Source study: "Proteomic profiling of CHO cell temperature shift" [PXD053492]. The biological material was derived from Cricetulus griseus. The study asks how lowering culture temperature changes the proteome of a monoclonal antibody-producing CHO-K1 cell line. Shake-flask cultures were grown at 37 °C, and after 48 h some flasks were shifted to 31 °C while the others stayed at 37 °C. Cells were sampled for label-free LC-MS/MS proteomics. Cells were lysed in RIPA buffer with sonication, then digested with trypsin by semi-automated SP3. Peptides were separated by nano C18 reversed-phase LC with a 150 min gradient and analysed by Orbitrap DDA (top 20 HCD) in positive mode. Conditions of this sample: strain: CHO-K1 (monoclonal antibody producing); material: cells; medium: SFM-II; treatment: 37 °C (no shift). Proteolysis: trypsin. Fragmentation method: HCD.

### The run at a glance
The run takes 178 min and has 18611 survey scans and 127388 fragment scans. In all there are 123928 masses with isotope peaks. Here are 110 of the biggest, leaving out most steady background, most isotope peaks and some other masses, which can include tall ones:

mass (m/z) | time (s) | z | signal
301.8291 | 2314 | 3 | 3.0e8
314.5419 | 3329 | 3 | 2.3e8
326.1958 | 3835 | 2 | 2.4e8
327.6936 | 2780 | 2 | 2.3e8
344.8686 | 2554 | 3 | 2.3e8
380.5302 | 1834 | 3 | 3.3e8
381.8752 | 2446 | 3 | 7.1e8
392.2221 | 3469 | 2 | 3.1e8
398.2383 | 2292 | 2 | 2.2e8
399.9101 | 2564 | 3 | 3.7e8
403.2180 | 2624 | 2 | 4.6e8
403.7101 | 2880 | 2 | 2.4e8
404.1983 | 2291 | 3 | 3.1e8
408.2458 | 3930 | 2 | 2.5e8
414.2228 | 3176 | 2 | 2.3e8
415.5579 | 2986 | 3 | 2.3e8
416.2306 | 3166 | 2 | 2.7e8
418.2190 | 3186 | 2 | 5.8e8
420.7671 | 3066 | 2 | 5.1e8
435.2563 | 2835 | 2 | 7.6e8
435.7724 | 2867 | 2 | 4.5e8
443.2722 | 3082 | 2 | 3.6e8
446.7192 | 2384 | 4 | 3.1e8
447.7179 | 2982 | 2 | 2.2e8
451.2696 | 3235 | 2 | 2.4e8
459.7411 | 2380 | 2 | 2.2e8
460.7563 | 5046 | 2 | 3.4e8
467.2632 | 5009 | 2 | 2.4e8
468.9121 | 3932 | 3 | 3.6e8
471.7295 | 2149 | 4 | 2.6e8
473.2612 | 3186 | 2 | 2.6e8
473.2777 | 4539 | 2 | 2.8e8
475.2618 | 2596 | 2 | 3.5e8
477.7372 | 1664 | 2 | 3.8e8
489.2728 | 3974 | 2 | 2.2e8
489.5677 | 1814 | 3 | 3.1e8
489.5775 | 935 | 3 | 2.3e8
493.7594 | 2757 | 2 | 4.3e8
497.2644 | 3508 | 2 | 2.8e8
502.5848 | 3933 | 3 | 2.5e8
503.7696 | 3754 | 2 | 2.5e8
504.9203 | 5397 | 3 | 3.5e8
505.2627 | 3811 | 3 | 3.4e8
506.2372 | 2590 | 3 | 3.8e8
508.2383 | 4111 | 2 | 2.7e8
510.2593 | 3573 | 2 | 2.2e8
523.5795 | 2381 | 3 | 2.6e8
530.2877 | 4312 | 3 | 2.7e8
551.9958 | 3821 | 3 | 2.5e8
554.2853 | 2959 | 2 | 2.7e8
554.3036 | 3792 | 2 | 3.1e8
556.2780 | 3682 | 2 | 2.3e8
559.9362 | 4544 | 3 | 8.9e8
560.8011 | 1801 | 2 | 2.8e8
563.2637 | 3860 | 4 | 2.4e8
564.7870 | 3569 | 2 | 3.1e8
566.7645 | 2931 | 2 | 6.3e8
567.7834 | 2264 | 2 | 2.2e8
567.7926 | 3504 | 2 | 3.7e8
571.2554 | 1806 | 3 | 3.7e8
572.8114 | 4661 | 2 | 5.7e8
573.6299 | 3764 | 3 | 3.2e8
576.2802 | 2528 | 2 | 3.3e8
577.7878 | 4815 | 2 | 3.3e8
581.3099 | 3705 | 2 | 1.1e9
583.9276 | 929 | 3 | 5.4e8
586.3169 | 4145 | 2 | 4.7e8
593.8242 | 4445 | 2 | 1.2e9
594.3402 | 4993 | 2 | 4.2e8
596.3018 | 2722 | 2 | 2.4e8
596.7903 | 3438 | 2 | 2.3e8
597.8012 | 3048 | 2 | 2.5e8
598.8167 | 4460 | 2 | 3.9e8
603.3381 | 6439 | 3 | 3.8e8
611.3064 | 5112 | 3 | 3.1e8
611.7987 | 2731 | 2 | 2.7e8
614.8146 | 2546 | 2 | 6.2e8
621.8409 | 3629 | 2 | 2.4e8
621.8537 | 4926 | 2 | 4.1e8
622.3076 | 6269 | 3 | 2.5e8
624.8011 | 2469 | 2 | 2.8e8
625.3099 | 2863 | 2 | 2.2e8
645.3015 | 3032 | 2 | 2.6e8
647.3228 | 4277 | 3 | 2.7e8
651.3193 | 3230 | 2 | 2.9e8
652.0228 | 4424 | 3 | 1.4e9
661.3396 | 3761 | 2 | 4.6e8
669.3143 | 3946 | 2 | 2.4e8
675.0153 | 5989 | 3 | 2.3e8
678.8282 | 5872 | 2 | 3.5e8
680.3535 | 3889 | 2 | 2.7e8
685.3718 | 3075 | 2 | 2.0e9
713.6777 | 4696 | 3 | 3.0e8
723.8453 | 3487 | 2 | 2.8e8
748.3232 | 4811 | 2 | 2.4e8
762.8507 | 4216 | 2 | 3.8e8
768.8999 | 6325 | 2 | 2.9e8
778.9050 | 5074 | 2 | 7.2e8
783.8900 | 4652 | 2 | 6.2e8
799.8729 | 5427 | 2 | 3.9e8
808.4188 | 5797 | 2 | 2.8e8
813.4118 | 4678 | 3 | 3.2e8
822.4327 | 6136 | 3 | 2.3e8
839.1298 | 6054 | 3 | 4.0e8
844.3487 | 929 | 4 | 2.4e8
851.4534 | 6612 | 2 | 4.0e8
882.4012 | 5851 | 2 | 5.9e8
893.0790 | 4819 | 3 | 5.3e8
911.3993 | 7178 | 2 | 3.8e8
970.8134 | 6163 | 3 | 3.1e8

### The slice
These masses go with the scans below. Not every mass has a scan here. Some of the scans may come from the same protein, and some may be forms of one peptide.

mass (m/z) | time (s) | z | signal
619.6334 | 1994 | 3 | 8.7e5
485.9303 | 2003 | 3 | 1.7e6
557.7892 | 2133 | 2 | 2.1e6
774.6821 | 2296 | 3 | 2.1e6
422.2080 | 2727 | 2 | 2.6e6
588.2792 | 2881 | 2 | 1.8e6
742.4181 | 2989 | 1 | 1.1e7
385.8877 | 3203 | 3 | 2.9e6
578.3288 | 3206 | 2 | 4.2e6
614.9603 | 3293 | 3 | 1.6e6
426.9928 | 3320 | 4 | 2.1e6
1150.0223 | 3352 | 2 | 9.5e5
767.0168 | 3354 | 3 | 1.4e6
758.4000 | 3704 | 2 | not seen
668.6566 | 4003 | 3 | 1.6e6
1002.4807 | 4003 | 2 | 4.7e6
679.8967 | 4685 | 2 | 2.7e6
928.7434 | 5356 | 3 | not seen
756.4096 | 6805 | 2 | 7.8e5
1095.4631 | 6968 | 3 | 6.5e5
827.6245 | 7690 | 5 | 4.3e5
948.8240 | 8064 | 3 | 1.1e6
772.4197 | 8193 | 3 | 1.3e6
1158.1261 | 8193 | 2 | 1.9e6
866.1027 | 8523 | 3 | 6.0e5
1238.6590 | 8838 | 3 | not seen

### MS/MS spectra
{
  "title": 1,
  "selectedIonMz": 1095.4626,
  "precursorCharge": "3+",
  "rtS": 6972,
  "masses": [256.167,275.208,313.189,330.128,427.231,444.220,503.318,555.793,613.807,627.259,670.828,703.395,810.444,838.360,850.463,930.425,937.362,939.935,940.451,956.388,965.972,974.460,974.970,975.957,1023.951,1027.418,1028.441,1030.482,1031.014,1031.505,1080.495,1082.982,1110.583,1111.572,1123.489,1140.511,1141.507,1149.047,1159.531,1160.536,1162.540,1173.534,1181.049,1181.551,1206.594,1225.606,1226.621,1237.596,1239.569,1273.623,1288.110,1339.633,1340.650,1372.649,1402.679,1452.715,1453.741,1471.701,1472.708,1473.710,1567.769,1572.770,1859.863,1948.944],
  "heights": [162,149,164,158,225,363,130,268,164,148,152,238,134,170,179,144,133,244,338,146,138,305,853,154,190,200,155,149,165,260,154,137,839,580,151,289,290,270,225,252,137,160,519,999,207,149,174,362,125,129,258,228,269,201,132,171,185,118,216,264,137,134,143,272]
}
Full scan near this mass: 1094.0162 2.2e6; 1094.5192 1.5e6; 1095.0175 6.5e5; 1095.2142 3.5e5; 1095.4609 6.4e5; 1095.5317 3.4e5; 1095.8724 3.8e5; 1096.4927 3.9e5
Ions assigned: no assignments
Shortlist: no confident match

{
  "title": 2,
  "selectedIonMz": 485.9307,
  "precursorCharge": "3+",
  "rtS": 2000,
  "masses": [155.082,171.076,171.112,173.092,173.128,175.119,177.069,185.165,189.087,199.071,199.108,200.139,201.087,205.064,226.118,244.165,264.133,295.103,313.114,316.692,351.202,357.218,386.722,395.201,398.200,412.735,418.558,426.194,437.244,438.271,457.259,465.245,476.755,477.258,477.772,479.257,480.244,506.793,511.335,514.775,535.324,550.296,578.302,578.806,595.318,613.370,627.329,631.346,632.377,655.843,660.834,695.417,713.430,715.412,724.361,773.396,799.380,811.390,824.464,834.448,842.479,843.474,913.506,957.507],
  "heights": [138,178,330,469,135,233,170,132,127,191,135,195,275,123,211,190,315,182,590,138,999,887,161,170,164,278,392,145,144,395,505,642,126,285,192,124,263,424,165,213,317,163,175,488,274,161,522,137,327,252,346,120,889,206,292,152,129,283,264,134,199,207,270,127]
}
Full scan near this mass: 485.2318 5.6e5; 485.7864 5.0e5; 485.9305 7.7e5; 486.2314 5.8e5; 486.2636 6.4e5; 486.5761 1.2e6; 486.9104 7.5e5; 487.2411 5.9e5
Ions assigned:
- a2, 189.087
- b2-18, 199.071
- b3-18, 313.114
- y6(2+), 357.218
- y7-18(2+), 412.735
- b4-18, 426.194
- y8(2+), 457.259
- y9(2+), 506.793
- y6, 713.430
- y7-18, 824.464
- y7, 842.479
- y8, 913.506
Shortlist:
1. ESNLVAEPQKVNK, highly likely
Source protein: Condensin complex subunit 2 (Ncaph, A0A9J7JTW2)

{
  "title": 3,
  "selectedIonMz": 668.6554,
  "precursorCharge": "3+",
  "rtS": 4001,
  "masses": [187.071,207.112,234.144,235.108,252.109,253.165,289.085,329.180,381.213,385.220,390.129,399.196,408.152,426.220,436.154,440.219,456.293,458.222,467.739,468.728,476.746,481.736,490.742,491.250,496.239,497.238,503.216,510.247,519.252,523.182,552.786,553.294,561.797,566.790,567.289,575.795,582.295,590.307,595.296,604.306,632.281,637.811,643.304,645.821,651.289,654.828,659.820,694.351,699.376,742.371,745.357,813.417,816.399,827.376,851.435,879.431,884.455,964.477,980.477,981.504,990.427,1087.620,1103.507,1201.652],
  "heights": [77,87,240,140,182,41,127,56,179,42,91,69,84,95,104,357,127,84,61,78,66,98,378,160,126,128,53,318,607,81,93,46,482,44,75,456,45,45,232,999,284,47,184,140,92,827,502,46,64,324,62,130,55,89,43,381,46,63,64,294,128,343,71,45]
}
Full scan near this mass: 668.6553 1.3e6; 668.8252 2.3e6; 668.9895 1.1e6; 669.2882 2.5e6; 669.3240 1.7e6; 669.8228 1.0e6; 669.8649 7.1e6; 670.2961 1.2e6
Ions assigned:
- b5, 399.196
- y4, 456.293
- y9(2+), 491.250
- y6, 699.376
- y7, 813.417
- y8, 884.455
- y9-17, 964.477
- y9, 981.504
Shortlist:
1. GGGQVITSYC[Carbamidomethyl]PANNEPIAR, highly likely
Source protein: Alpha-aminoadipic semialdehyde dehydrogenase (Aldh7a1, A0A8C2QGC7)

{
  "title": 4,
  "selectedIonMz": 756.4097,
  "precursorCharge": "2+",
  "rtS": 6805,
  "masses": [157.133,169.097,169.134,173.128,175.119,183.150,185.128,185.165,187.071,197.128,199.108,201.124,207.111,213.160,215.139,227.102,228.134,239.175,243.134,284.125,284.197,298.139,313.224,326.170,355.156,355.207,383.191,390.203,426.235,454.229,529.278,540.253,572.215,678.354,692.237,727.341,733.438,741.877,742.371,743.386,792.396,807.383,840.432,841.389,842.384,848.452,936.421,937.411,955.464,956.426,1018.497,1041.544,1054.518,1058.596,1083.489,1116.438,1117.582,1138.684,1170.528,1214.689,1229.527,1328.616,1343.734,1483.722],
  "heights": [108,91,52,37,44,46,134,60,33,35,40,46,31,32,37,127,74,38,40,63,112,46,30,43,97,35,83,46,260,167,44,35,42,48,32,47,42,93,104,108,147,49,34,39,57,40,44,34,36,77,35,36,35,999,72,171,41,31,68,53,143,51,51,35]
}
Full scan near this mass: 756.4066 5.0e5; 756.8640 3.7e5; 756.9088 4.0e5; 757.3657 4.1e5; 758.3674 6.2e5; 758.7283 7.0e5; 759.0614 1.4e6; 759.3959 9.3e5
Ions assigned:
- b2, 169.097
- y1, 175.119
- internal PEG, 284.125
- b3, 298.139
- internal PID, 326.170
- b4, 355.156
- internal PEGV, 383.191
- a5, 426.235
- b5, 454.229
- y7, 733.438
- y8, 848.452
- y10, 1058.596
- y12, 1214.689
- y13, 1343.734
Shortlist:
1. APEGVPIDAIIFGGR, almost certain
Source protein: Phosphoenolpyruvate carboxykinase [GTP], mitochondrial (A0A8C2QNK4)

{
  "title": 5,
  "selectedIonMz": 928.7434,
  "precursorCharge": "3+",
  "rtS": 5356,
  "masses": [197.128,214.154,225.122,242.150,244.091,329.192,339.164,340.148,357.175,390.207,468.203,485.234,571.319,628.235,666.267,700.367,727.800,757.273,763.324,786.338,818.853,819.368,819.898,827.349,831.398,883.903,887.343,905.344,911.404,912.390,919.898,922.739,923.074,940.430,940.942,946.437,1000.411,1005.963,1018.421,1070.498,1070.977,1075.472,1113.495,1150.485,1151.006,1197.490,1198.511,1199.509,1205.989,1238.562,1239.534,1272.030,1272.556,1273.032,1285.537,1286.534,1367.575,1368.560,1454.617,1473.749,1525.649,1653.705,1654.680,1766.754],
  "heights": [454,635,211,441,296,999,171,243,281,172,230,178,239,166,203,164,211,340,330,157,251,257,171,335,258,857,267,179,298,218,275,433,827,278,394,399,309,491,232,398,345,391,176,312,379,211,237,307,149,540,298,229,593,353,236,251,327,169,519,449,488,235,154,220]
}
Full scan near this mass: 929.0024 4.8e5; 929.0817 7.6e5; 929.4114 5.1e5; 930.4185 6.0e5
Ions assigned:
- a2, 214.154
- b2-17, 225.122
- b2, 242.150
- internal DQ, 244.091
- y3, 329.192
- b3-18, 339.164
- b3-17, 340.148
- b3, 357.175
- b4-17, 468.203
- b4, 485.234
- y5, 571.319
- b5-17, 628.235
- y6, 700.367
- y12(2+), 727.800
- b6-17, 757.273
- y13(2+), 763.324
- y14-17(2+), 818.853
- y14(2+), 827.349
- y7, 831.398
- y15(2+), 883.903
- b7-18, 887.343
- b7, 905.344
- precursor-18(3+), 922.739
- precursor-17(3+), 923.074
- y16(2+), 940.430
- y8, 946.437
- b8-18, 1000.411
- y17(2+), 1005.963
- b8, 1018.421
- y18(2+), 1070.498
- y9, 1075.472
- b9-18, 1113.495
- y19(2+), 1150.485
- y20-17(2+), 1205.989
- y10, 1238.562
- y21(2+), 1272.030
- y11, 1367.575
- y12, 1454.617
- y13, 1525.649
- y14, 1653.705
Shortlist:
1. QLDQC[Carbamidomethyl]EMILQASEYEDMENKPGR, almost certain
Source protein: 5'-deoxynucleotidase HDDC2 (Hddc2, A0A8C2MQI1)

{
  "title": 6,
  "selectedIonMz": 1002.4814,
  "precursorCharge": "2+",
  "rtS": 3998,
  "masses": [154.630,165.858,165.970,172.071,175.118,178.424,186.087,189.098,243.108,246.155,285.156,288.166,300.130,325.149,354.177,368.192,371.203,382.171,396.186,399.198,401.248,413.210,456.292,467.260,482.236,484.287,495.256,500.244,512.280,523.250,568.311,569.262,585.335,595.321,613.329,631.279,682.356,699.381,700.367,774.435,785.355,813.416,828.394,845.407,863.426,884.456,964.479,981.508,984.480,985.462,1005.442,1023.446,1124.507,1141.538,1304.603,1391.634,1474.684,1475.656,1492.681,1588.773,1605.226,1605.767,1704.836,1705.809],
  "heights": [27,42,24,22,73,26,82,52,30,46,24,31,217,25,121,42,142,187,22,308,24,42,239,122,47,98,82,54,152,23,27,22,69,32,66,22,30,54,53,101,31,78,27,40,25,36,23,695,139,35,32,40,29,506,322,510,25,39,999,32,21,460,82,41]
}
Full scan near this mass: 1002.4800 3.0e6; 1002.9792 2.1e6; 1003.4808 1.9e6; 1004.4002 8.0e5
Same neutral mass as scan 3, in a different charge state and at about the same time. Shared peaks include that scan's b5, y4, y6, y7, y8 and y9.
Ions assigned:
- b3, 172.071
- y1, 175.118
- internal GQ, 186.087
- internal GGQ, 243.108
- y2, 246.155
- internal GQV, 285.156
- b4, 300.130
- a5, 371.203
- b5-17, 382.171
- b5, 399.198
- y4, 456.292
- a6, 484.287
- b6-17, 495.256
- b6, 512.280
- y5-17, 568.311
- y5, 585.335
- b7-18, 595.321
- b7, 613.329
- b8-18, 682.356
- y6, 699.381
- b8, 700.367
- y7, 813.416
- b9-18, 845.407
- b9, 863.426
- y8, 884.456
- y9-17, 964.479
- y9, 981.508
- b10-18, 1005.442
- b10, 1023.446
- y10-17, 1124.507
- y10, 1141.538
- y11, 1304.603
- y12, 1391.634
- y13-18, 1474.684
- y13-17, 1475.656
- y13, 1492.681
- y14, 1605.767
- y15, 1704.836
Shortlist:
1. GGGQVITSYC[Carbamidomethyl]PANNEPIAR, almost certain
Source protein: Alpha-aminoadipic semialdehyde dehydrogenase (Aldh7a1, A0A8C2QGC7)

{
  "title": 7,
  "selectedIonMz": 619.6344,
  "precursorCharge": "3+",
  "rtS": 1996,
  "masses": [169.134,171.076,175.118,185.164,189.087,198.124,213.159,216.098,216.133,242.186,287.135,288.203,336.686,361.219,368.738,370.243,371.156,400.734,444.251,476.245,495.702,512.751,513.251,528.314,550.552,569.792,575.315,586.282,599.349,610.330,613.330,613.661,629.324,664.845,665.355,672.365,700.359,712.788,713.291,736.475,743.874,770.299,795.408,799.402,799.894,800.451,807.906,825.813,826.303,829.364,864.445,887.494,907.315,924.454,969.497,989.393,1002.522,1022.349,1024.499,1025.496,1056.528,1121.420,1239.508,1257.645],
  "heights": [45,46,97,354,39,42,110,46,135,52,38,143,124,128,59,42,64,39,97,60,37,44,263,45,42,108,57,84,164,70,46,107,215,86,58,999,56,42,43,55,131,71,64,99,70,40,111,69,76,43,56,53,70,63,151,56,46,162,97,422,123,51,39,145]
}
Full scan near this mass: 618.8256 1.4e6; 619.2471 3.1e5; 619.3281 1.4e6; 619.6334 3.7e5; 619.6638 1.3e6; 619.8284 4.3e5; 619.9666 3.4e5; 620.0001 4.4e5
Ions assigned:
- y1, 175.118
- y2-17, 287.135
- b7(2+), 368.738
- b7, 736.475
- y8, 1022.349
- y9, 1121.420
Shortlist:
1. KKPVPSVVDDDDEEER, highly likely
Source protein: Sister chromatid cohesion protein PDS5-like B (I79_011831, G3HM82)
Apparently also in the isolation window: KLQSAAPSADSKPVDVSR (3+), giving b2 242.186, y3 361.219, b3 370.243, y4 476.245, b5 528.314, y5 575.315, b6 599.349, y6 672.365, y8 887.494, b10 969.497, y9 1002.522, b11 1056.528, y12 1257.645

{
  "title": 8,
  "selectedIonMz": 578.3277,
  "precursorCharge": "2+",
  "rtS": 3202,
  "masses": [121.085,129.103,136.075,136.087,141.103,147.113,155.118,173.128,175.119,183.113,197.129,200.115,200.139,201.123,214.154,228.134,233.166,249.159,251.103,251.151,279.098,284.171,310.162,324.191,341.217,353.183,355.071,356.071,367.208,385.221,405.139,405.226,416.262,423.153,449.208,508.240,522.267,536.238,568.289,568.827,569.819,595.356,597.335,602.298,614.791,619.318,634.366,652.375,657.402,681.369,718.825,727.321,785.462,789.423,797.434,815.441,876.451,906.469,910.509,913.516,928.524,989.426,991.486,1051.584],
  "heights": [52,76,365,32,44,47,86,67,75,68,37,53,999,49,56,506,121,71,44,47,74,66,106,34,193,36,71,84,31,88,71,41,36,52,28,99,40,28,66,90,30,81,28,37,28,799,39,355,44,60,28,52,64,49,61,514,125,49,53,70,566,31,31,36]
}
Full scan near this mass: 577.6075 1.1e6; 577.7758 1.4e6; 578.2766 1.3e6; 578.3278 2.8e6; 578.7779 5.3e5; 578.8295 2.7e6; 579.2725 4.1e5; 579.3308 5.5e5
Ions assigned:
- y1-18, 129.103
- imm Y, 136.075
- y1, 147.113
- a2, 200.139
- b2, 228.134
- internal LH, 251.151
- b3-17, 324.191
- b3, 341.217
- y3-18, 367.208
- y3, 385.221
- internal GPLH, 405.226
- precursor-17(2+), 569.819
- y5, 595.356
- y6-18, 634.366
- y6, 652.375
- y7-18, 797.434
- y7, 815.441
- y8-18, 910.509
- y8, 928.524
Shortlist:
1. NILYGPLHTK, almost certain
Source protein: Alpha-aminoadipic semialdehyde dehydrogenase (Aldh7a1, A0A8C2QGC7)
Apparently also in the isolation window: YDSGIPPYSR (2+), giving y1 175.119, b2 279.098, b4 423.153, y4 522.267, b5 536.238, y5 619.318, y7 789.423, y8 876.451, y9 991.486

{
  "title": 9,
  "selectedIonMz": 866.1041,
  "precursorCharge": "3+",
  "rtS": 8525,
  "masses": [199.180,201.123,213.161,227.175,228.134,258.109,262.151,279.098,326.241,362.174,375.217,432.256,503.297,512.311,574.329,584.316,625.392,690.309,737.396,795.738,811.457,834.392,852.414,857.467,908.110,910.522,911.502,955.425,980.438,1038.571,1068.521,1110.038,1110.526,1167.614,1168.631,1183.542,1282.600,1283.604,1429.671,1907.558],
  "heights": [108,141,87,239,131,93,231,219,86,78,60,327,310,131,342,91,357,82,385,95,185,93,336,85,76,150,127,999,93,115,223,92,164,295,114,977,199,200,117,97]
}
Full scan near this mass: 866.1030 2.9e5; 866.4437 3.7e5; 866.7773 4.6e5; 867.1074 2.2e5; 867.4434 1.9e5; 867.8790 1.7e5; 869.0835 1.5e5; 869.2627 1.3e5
Ions assigned:
- a2, 199.180
- internal LS, 201.123
- internal LV, 213.161
- b2, 227.175
- internal VQ, 228.134
- internal QE, 258.109
- y2, 262.151
- internal DY, 279.098
- b3, 326.241
- y4, 432.256
- y5, 503.297
- b5, 512.311
- y6, 574.329
- b6, 625.392
- y7, 737.396
- b8, 811.457
- y8, 852.414
- b9, 910.522
- y9, 955.425
- b10, 1038.571
- y10, 1068.521
- b11, 1167.614
- y11, 1183.542
- y12, 1282.600
- y12 13C, 1283.604
- y13, 1429.671
Shortlist:
1. ILVEGIGEVQEFVDICDYAAGLSR, almost certain
Source protein: Alpha-aminoadipic semialdehyde dehydrogenase (Aldh7a1, A0A8C2QGC7)

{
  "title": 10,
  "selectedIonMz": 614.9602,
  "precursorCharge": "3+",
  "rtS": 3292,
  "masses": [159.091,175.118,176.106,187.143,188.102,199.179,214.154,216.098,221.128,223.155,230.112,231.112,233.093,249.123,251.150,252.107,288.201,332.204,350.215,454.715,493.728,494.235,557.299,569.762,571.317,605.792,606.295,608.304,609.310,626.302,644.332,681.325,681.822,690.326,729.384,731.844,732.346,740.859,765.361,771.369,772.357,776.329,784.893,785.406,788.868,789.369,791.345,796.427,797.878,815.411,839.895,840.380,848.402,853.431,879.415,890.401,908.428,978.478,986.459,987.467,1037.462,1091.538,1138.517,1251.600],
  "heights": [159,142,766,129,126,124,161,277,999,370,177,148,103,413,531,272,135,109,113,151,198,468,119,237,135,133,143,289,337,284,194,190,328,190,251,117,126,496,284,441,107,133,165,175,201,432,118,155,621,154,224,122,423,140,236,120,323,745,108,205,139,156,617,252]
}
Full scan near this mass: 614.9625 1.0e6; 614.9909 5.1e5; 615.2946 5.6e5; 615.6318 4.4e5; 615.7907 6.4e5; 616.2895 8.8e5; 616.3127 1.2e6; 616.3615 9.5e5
Ions assigned:
- internal TN-28, 188.102
- internal TN, 216.098
- a2, 221.128
- internal TQ, 230.112
- b2-18, 231.112
- b2, 249.123
- y7(2+), 454.715
- y9(2+), 569.762
- y5, 608.304
- y10(2+), 626.302
- y11-18(2+), 681.325
- y11-17(2+), 681.822
- y11(2+), 690.326
- y12-17(2+), 732.346
- y12(2+), 740.859
- y6, 771.369
- y13-18(2+), 788.868
- b7-17, 789.369
- y13(2+), 797.878
- y14(2+), 848.402
- y7, 908.428
- y8, 1037.462
- y9, 1138.517
- y10, 1251.600
Shortlist:
1. FTNTQITEHYSTC[Carbamidomethyl]IK, almost certain
Source protein: Condensin complex subunit 2 (Ncaph, A0A9J7JTW2)

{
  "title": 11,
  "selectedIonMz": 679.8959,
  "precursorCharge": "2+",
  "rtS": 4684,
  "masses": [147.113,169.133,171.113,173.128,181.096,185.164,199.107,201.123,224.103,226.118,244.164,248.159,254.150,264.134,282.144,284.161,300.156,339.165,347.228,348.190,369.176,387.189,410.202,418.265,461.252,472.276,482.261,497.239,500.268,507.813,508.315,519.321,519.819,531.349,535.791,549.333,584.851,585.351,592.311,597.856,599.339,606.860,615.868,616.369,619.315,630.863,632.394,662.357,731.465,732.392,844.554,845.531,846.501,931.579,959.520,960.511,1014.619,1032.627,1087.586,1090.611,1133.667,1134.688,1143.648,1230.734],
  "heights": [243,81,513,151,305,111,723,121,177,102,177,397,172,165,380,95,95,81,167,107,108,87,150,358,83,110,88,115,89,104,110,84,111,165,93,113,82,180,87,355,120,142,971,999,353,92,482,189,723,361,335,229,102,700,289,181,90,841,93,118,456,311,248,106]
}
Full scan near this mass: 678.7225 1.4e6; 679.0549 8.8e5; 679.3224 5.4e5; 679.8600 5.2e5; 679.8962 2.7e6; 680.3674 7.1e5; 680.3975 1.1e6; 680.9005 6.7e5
Ions assigned:
- y1, 147.113
- internal AV, 171.113
- internal SL-28, 173.128
- internal PT-18, 181.096
- internal PT, 199.107
- internal SL, 201.123
- b3, 226.118
- y2, 248.159
- internal PTT-18, 282.144
- internal PTT, 300.156
- y3, 347.228
- internal PTTS, 387.189
- b5-18, 410.202
- y4, 418.265
- b6-18, 497.239
- internal PTTSL, 500.268
- y10-18(2+), 507.813
- y10-18(2+) 13C, 508.315
- y5, 531.349
- internal PTTSLV, 599.339
- y12-18(2+), 606.860
- y12(2+), 615.868
- y12(2+) 13C, 616.369
- y6, 632.394
- y7, 731.465
- y8, 844.554
- y9, 931.579
- y10-18, 1014.619
- y10, 1032.627
- y11, 1133.667
- y12, 1230.734
Shortlist:
1. GAPTTSLVTIAVTK, almost certain
Source protein: Alpha-aminoadipic semialdehyde dehydrogenase (Aldh7a1, A0A8C2QGC7)

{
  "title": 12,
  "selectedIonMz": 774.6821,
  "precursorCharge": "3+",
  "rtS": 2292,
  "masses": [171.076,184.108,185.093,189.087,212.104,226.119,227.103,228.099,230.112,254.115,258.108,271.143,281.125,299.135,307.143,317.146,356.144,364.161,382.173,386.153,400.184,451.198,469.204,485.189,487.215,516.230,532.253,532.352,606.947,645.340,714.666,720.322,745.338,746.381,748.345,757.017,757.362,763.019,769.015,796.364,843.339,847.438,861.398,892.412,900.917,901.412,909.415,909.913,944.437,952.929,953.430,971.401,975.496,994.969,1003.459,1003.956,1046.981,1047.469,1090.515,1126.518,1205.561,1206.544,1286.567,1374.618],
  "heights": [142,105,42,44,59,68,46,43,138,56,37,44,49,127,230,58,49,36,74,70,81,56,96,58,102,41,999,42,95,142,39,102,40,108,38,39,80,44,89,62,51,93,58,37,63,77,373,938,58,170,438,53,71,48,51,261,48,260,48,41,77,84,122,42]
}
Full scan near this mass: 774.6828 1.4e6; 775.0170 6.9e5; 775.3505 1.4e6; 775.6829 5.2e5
Ions assigned:
- internal TS-18, 171.076
- internal SP, 185.093
- internal TS, 189.087
- b3-18, 212.104
- internal PQ, 226.119
- internal PE, 227.103
- b3, 230.112
- b4-18, 299.135
- y2, 307.143
- b4, 317.146
- internal PEE, 356.144
- b5-18, 400.184
- internal PEEE, 485.189
- b6-18, 487.215
- internal EEEK, 516.230
- y4, 532.253
- y5, 645.340
- y6, 746.381
- precursor-17(3+), 769.015
- y13(2+), 796.364
- y7, 847.438
- y15-17(2+), 900.917
- y15-17(2+) 13C, 901.412
- y15(2+), 909.415
- b18(2+), 944.437
- y16(2+), 952.929
- b10-18, 971.401
- y8, 975.496
- y17(2+), 1003.459
- y18(2+), 1046.981
- y9, 1090.515
- y10, 1205.561
Shortlist:
1. AGTSTSPEEEKDDQTTLPQC[Carbamidomethyl]K, almost certain
Source protein: Ribosomal RNA processing protein 1 homolog B isoform X2 (Rrp1b, A0A8C2LUX2)

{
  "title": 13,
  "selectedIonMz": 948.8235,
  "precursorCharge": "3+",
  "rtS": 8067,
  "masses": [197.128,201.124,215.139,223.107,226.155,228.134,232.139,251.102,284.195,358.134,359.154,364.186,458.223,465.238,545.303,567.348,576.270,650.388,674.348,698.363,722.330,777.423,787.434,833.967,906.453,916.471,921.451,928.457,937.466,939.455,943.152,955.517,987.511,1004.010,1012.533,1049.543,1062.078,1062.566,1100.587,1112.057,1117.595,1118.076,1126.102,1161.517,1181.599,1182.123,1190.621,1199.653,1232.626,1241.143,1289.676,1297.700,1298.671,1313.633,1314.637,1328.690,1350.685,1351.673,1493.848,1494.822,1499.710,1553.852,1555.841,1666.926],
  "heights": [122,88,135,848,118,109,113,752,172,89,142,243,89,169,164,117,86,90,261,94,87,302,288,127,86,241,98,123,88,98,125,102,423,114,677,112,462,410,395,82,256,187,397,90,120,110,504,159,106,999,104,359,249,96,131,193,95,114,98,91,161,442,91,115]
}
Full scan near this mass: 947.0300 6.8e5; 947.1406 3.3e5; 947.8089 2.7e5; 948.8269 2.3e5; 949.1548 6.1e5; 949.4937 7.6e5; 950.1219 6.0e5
Ions assigned:
- internal LT-18, 197.128
- internal LT, 215.139
- a2, 223.107
- internal PK, 226.155
- internal QV, 228.134
- y2, 232.139
- b2, 251.102
- internal VLA, 284.195
- internal NQD, 358.134
- internal TEQ, 359.154
- b3, 364.186
- internal TEQV, 458.223
- b4, 465.238
- y5, 545.303
- internal PKEVL, 567.348
- b5-18, 576.270
- y6, 674.348
- b6, 722.330
- y14(2+), 777.423
- y7, 787.434
- y15(2+), 833.967
- y8, 916.471
- precursor-17(3+), 943.152
- y17(2+), 955.517
- y9, 987.511
- y18-17(2+), 1004.010
- y18(2+), 1012.533
- y19(2+), 1062.078
- y10, 1100.587
- y20-17(2+), 1117.595
- y20(2+), 1126.102
- b10-17, 1161.517
- y21-18(2+), 1181.599
- y21-17(2+), 1182.123
- y21(2+), 1190.621
- y11, 1199.653
- y22-17(2+), 1232.626
- y22(2+), 1241.143
- y23(2+), 1297.700
- b23-17(2+), 1298.671
- y12, 1328.690
- b13-17, 1499.710
- y14, 1553.852
- y15, 1666.926
Shortlist:
1. SYLTEQVNQDLPKEVLAELEALEGR, almost certain
Source protein: Phosphoenolpyruvate carboxykinase [GTP], mitochondrial (A0A8C2QNK4)

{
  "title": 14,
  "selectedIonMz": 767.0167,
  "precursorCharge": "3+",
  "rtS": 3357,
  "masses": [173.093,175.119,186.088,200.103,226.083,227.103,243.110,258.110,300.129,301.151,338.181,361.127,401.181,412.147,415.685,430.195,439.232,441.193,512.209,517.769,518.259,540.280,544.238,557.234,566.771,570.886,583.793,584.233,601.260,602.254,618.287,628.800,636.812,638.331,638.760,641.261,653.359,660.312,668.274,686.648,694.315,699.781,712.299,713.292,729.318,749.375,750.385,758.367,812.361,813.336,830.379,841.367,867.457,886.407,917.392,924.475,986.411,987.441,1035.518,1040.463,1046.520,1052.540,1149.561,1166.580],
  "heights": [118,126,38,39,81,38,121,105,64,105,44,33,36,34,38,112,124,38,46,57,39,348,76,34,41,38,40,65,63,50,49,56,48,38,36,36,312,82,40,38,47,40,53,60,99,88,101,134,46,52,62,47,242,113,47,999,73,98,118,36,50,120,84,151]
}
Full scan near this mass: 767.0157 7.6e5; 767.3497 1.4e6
Ions assigned:
- b2, 173.093
- y1, 175.119
- internal GQ, 186.088
- internal AQ, 200.103
- internal NQ, 243.110
- internal QE, 258.110
- internal NGQ, 300.129
- b3, 301.151
- y2, 338.181
- internal NGQT, 401.181
- b4, 430.195
- y3, 439.232
- y9-18(2+), 517.769
- y9-17(2+), 518.259
- y4, 540.280
- b5, 544.238
- y10(2+), 583.793
- b6-17, 584.233
- b6, 601.260
- y5, 653.359
- b7-17, 712.299
- b7, 729.318
- y6-18, 750.385
- b8-18, 812.361
- b8-17, 813.336
- b8, 830.379
- y7, 867.457
- b9, 917.392
- y8, 924.475
- b10-18, 986.411
- y9-17, 1035.518
- y9, 1052.540
- y10-17, 1149.561
- y10, 1166.580
Shortlist:
1. TAQENGQTSSENQGVDITTYR, almost certain
Source protein: Condensin complex subunit 2 (Ncaph, A0A9J7JTW2)

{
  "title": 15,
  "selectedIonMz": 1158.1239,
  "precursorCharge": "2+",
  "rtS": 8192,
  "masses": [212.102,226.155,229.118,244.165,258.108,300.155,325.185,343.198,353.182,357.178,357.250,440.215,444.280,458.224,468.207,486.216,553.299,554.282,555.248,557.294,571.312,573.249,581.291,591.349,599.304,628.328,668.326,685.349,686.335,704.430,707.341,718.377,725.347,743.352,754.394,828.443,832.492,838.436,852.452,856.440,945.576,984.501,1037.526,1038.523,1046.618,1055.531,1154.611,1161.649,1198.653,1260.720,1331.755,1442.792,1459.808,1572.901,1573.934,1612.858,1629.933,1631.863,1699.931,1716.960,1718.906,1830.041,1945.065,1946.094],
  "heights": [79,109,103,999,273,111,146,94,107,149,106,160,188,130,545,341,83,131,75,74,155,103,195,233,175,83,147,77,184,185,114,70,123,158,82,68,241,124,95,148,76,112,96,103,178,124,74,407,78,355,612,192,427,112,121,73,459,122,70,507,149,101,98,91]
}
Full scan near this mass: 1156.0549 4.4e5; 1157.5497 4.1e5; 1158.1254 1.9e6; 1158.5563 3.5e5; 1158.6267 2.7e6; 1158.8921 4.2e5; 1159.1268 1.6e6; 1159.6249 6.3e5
Ions assigned:
- y2-18, 226.155
- internal LD, 229.118
- y2, 244.165
- b3, 258.108
- internal ALD, 300.155
- internal TIQ-18, 325.185
- internal TIQ, 343.198
- b4-18, 353.182
- internal GALD, 357.178
- y3, 357.250
- y4, 444.280
- a5, 458.224
- b5-18, 468.207
- b5, 486.216
- a6, 571.312
- b6-18, 581.291
- y5, 591.349
- b6, 599.304
- b7-18, 668.326
- b7, 686.335
- y6, 704.430
- b8-18, 725.347
- b8, 743.352
- a9, 828.443
- y7, 832.492
- b9-18, 838.436
- b9, 856.440
- y8, 945.576
- b10, 984.501
- b11-18, 1037.526
- b11-17, 1038.523
- y9, 1046.618
- b11, 1055.531
- b12, 1154.611
- y10, 1161.649
- y11, 1260.720
- y12, 1331.755
- y13-17, 1442.792
- y13, 1459.808
- y14, 1572.901
- y15, 1629.933
- y16-17, 1699.931
- y16, 1716.960
- y17, 1830.041
- y18, 1945.065
Shortlist:
1. EGALDLSGLQAVDTIQLFSIPK, almost certain
Source protein: Phosphoenolpyruvate carboxykinase [GTP], mitochondrial (A0A8C2QNK4)

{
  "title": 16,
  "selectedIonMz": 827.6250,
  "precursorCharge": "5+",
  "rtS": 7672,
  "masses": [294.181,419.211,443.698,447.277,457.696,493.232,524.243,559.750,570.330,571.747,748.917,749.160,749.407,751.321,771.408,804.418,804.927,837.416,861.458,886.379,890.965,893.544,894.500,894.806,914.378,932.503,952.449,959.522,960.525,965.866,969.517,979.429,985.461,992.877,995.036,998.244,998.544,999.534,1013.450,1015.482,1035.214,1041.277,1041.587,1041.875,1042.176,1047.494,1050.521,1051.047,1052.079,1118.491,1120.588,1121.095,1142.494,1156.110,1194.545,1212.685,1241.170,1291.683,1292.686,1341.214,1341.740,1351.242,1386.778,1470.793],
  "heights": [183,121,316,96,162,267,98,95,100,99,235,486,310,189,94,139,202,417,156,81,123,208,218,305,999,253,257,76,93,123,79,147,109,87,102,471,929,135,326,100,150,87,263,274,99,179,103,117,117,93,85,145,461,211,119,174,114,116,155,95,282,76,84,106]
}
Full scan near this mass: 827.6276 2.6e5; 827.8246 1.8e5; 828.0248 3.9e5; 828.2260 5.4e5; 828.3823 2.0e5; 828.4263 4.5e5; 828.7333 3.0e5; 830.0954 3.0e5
Ions assigned:
- y2, 294.181
- y7(2+), 447.277
- b8(2+), 457.696
- y4, 570.330
- b10(2+), 571.747
- b7, 751.321
- y13(2+), 804.418
- y13(2+) 13C, 804.927
- y23(3+), 861.458
- y7, 893.544
- y24(3+), 894.500
- b8, 914.378
- y26(3+), 965.866
- b9, 1013.450
- y18(2+), 1052.079
- y19(2+), 1120.588
- y19(2+) 13C, 1121.095
- b10, 1142.494
- y20(2+), 1156.110
- y10, 1212.685
- y22(2+), 1241.170
- y23(2+), 1291.683
- y24(2+), 1341.214
- y11, 1341.740
- y12, 1470.793
Shortlist:
1. VMDHPGNYVEPTIVTGLAHDAPIVHEETFAPILYIFK, almost certain
Source protein: Alpha-aminoadipic semialdehyde dehydrogenase (Aldh7a1, A0A8C2QGC7)

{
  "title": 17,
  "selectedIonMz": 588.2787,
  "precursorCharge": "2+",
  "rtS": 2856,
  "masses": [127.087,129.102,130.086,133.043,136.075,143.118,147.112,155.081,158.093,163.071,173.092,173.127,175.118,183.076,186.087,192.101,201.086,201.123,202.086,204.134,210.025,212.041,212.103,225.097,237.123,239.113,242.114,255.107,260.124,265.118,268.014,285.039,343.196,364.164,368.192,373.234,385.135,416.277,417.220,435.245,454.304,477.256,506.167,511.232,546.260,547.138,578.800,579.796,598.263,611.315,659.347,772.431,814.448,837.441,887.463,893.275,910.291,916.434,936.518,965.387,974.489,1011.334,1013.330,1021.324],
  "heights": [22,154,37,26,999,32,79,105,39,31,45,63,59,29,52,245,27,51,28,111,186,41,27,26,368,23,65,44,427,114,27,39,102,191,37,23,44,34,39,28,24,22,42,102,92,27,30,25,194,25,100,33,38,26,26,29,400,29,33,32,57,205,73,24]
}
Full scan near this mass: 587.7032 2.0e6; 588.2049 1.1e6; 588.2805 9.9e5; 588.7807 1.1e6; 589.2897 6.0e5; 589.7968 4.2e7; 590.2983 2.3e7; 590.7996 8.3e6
Ions assigned:
- a2, 158.093
- y2, 163.071
- b2, 186.087
- y3-18, 242.114
- b3-18, 255.107
- y3, 260.124
- b4-18, 368.192
- b7-18, 611.315
- b10, 916.434
Shortlist:
1. NASIATASAEPGS, highly likely
Source protein: 5'-deoxynucleotidase HDDC2 (Hddc2, A0A8C2MQI1)

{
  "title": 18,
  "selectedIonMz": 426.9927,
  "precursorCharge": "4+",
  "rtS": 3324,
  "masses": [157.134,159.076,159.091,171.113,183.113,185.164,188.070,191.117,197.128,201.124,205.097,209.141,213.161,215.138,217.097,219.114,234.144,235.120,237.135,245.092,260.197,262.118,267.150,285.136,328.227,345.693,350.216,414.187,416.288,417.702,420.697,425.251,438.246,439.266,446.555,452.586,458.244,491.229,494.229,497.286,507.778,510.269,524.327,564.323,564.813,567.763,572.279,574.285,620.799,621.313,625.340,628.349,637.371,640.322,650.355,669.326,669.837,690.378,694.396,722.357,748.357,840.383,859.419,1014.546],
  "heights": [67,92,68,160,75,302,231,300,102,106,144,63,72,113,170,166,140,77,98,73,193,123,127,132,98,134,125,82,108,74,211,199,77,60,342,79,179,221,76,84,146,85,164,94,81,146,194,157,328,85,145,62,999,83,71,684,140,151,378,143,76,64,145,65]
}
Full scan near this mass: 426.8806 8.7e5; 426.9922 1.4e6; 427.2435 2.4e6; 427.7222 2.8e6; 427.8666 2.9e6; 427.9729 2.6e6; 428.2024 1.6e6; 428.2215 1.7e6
Ions assigned:
- b2, 171.113
- y2, 260.197
- y4, 416.288
- y11(3+), 425.251
- y9(2+), 524.327
- y11(2+), 637.371
- y12(2+), 694.396
Shortlist:
1. VAFNPEQRPLHGVLK, highly likely
Source protein: Ribosomal RNA processing protein 1 homolog B isoform X2 (Rrp1b, A0A8C2LUX2)

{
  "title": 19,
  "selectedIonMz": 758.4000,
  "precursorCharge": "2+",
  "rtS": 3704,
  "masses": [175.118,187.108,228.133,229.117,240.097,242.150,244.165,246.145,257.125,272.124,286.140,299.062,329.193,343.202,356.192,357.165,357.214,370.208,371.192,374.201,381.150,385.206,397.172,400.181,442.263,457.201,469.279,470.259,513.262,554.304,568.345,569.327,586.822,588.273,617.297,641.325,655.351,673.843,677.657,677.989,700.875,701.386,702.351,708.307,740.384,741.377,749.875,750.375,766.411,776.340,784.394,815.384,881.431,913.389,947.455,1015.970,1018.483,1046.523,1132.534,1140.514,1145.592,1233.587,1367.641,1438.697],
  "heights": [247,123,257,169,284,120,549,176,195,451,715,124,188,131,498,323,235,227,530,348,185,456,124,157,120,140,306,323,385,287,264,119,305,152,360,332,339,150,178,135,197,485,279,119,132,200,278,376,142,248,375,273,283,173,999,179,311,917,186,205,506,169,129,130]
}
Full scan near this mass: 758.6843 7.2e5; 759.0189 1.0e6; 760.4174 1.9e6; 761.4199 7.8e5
Ions assigned:
- y1, 175.118
- b3, 272.124
- y3, 329.193
- b4, 371.192
- a5, 442.263
- b5, 470.259
- y5, 554.304
- b6, 569.327
- y6, 655.351
- precursor-17(2+), 749.875
- precursor-17(2+) 13C, 750.375
- y7, 784.394
- y8, 947.455
- y9, 1046.523
- y10, 1145.592
Shortlist:
1. AAEVVVYETPQPGR, highly likely
Source protein: Taperin (A0A8C2QGA0)

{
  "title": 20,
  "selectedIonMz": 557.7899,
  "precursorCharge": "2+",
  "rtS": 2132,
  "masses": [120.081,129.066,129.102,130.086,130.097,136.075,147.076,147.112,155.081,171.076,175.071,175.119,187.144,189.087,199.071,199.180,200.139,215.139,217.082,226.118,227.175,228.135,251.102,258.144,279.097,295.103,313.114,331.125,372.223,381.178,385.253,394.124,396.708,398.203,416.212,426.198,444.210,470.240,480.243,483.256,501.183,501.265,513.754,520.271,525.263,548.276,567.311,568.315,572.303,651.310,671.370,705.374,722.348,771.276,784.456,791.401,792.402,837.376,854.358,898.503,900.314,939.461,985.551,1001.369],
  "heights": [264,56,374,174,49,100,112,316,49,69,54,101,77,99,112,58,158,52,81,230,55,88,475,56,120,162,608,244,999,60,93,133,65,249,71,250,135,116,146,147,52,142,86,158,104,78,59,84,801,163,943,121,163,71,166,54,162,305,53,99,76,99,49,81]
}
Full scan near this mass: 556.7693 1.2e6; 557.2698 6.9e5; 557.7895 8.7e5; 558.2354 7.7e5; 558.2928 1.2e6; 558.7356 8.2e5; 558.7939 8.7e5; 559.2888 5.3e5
Against scan 2, this peptide measures about 341.21 Da lighter. Moved by the same mass: that scan's y6 to 372.223 (y3 here), y7 to 501.265 (y4 here), y8 to 572.303 (y5 here).
Ions assigned:
- y1-18, 129.102
- y1-17, 130.086
- y1, 147.112
- a2, 189.087
- b2-18, 199.071
- internal NL-28, 200.139
- b2, 217.082
- internal PQ, 226.118
- internal NL, 228.135
- y2-17, 258.144
- b3-18, 313.114
- b3, 331.125
- y3, 372.223
- a4, 416.212
- b4-18, 426.198
- b4, 444.210
- y4-18, 483.256
- y4, 501.265
- b5-18, 525.263
- y5, 572.303
- y6, 671.370
- y7, 784.456
- y8, 898.503
Shortlist:
1. ESNLVAEPQK, almost certain
Source protein: Condensin complex subunit 2 (Ncaph, A0A9J7JTW2)

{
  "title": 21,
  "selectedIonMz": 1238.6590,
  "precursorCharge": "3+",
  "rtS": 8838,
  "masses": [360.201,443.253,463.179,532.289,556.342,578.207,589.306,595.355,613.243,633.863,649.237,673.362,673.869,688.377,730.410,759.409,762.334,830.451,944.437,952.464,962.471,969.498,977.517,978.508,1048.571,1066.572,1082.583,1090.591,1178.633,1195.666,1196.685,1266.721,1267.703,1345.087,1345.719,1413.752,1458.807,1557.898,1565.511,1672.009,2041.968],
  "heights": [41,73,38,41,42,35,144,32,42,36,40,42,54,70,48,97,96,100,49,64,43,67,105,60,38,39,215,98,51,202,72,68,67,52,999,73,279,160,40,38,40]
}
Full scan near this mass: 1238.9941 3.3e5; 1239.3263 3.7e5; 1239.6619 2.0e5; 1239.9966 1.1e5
Ions assigned:
- y3, 360.201
- b4, 443.253
- internal AFED, 463.179
- y5, 532.289
- b5, 556.342
- y6, 589.306
- b6-18, 595.355
- y14(2+), 673.362
- y14(2+) 13C, 673.869
- y7, 688.377
- y8, 759.409
- y9, 830.451
- b10-17, 952.464
- b10, 969.498
- y10, 977.517
- b11, 1082.583
- y11, 1090.591
- b12-17, 1178.633
- b12, 1195.666
- b13, 1266.721
- y14, 1345.719
- b14, 1413.752
- y15, 1458.807
- y16, 1557.898
Shortlist:
1. SLLELGGNNAIIAFEDADLSLVLPSALFAAVGTAGQR, almost certain
Source protein: Alpha-aminoadipic semialdehyde dehydrogenase (Aldh7a1, A0A8C2QGC7)

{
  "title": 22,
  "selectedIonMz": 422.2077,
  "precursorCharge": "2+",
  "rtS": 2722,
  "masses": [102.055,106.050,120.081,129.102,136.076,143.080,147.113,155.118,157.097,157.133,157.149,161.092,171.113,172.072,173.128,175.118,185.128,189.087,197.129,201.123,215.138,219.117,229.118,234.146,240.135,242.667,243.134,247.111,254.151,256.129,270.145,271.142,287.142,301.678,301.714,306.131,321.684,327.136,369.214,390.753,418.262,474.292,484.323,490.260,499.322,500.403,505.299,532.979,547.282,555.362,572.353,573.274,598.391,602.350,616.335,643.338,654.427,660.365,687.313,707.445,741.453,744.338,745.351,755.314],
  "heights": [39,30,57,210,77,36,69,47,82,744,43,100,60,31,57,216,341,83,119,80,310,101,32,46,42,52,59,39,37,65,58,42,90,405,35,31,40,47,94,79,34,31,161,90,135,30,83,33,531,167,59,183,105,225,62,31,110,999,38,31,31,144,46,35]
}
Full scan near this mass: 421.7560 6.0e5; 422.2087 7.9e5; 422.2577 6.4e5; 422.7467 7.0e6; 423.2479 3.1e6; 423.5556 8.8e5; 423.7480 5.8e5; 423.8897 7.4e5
Ions assigned:
- a2, 129.102
- b2, 157.097
- y1, 175.118
- b3, 271.142
- y4(2+), 287.142
- y4, 573.274
- y5, 687.313
- y6, 744.338
Shortlist:
1. VGNPWDR, highly likely
Source protein: Alpha-aminoadipic semialdehyde dehydrogenase (Aldh7a1, A0A8C2QGC7)

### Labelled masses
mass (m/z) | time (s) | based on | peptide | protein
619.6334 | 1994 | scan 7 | KKPVPSVVDDDDEEER | Sister chromatid cohesion protein PDS5-like B (G3HM82)
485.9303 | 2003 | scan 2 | ESNLVAEPQKVNK | Ncaph
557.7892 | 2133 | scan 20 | ESNLVAEPQK | Ncaph
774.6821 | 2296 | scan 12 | AGTSTSPEEEKDDQTTLPQC[Carbamidomethyl]K | Rrp1b
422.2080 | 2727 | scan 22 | VGNPWDR | Aldh7a1
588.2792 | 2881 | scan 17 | NASIATASAEPGS | Hddc2
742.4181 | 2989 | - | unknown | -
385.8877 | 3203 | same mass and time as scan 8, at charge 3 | NILYGPLHTK | Aldh7a1
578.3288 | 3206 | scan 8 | NILYGPLHTK | Aldh7a1
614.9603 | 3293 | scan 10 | FTNTQITEHYSTC[Carbamidomethyl]IK | Ncaph
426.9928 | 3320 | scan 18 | VAFNPEQRPLHGVLK | Rrp1b
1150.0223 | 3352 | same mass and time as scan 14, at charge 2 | TAQENGQTSSENQGVDITTYR | Ncaph
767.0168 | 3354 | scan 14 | TAQENGQTSSENQGVDITTYR | Ncaph
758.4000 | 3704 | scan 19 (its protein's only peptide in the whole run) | AAEVVVYETPQPGR | Taperin (A0A8C2QGA0) (rests on one peptide)
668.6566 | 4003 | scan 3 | GGGQVITSYC[Carbamidomethyl]PANNEPIAR | Aldh7a1
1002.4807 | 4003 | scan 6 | GGGQVITSYC[Carbamidomethyl]PANNEPIAR | Aldh7a1
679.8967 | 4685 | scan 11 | GAPTTSLVTIAVTK | Aldh7a1
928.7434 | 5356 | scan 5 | QLDQC[Carbamidomethyl]EMILQASEYEDMENKPGR | Hddc2
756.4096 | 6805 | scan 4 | APEGVPIDAIIFGGR | Phosphoenolpyruvate carboxykinase [GTP], mitochondrial (A0A8C2QNK4)
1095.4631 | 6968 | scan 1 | unknown | -
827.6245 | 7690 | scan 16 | VMDHPGNYVEPTIVTGLAHDAPIVHEETFAPILYIFK | Aldh7a1
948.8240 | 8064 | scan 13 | SYLTEQVNQDLPKEVLAELEALEGR | Phosphoenolpyruvate carboxykinase [GTP], mitochondrial (A0A8C2QNK4)
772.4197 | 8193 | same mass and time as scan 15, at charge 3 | EGALDLSGLQAVDTIQLFSIPK | Phosphoenolpyruvate carboxykinase [GTP], mitochondrial (A0A8C2QNK4)
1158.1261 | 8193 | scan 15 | EGALDLSGLQAVDTIQLFSIPK | Phosphoenolpyruvate carboxykinase [GTP], mitochondrial (A0A8C2QNK4)
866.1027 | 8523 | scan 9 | ILVEGIGEVQEFVDICDYAAGLSR | Aldh7a1
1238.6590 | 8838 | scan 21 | SLLELGGNNAIIAFEDADLSLVLPSALFAAVGTAGQR | Aldh7a1

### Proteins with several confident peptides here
- Scans 2, 10, 14 and 20: 4 peptides of Condensin complex subunit 2 (Ncaph, A0A9J7JTW2). These scans cover residues 96-110 and 590-623 of its 734 residues.
- Scans 3, 6, 8, 9, 11, 16, 21 and 22: 7 peptides of Alpha-aminoadipic semialdehyde dehydrogenase (Aldh7a1, A0A8C2QGC7). These scans cover residues 61-79, 139-162, 219-232, 293-329, 359-375 and 401-437 of its 539 residues.
- Scans 4, 13 and 15: 3 peptides of Phosphoenolpyruvate carboxykinase [GTP], mitochondrial (A0A8C2QNK4). These scans cover residues 467-481, 606-627 and 639-663 of its 667 residues.
- Scans 5 and 17: 2 peptides of 5'-deoxynucleotidase HDDC2 (Hddc2, A0A8C2MQI1). These scans cover residues 136-158 and 187-199 of its 199 residues.
- Scans 12 and 18: 2 peptides of Ribosomal RNA processing protein 1 homolog B isoform X2 (Rrp1b, A0A8C2LUX2). These scans cover residues 540-560 and 700-714 of its 745 residues.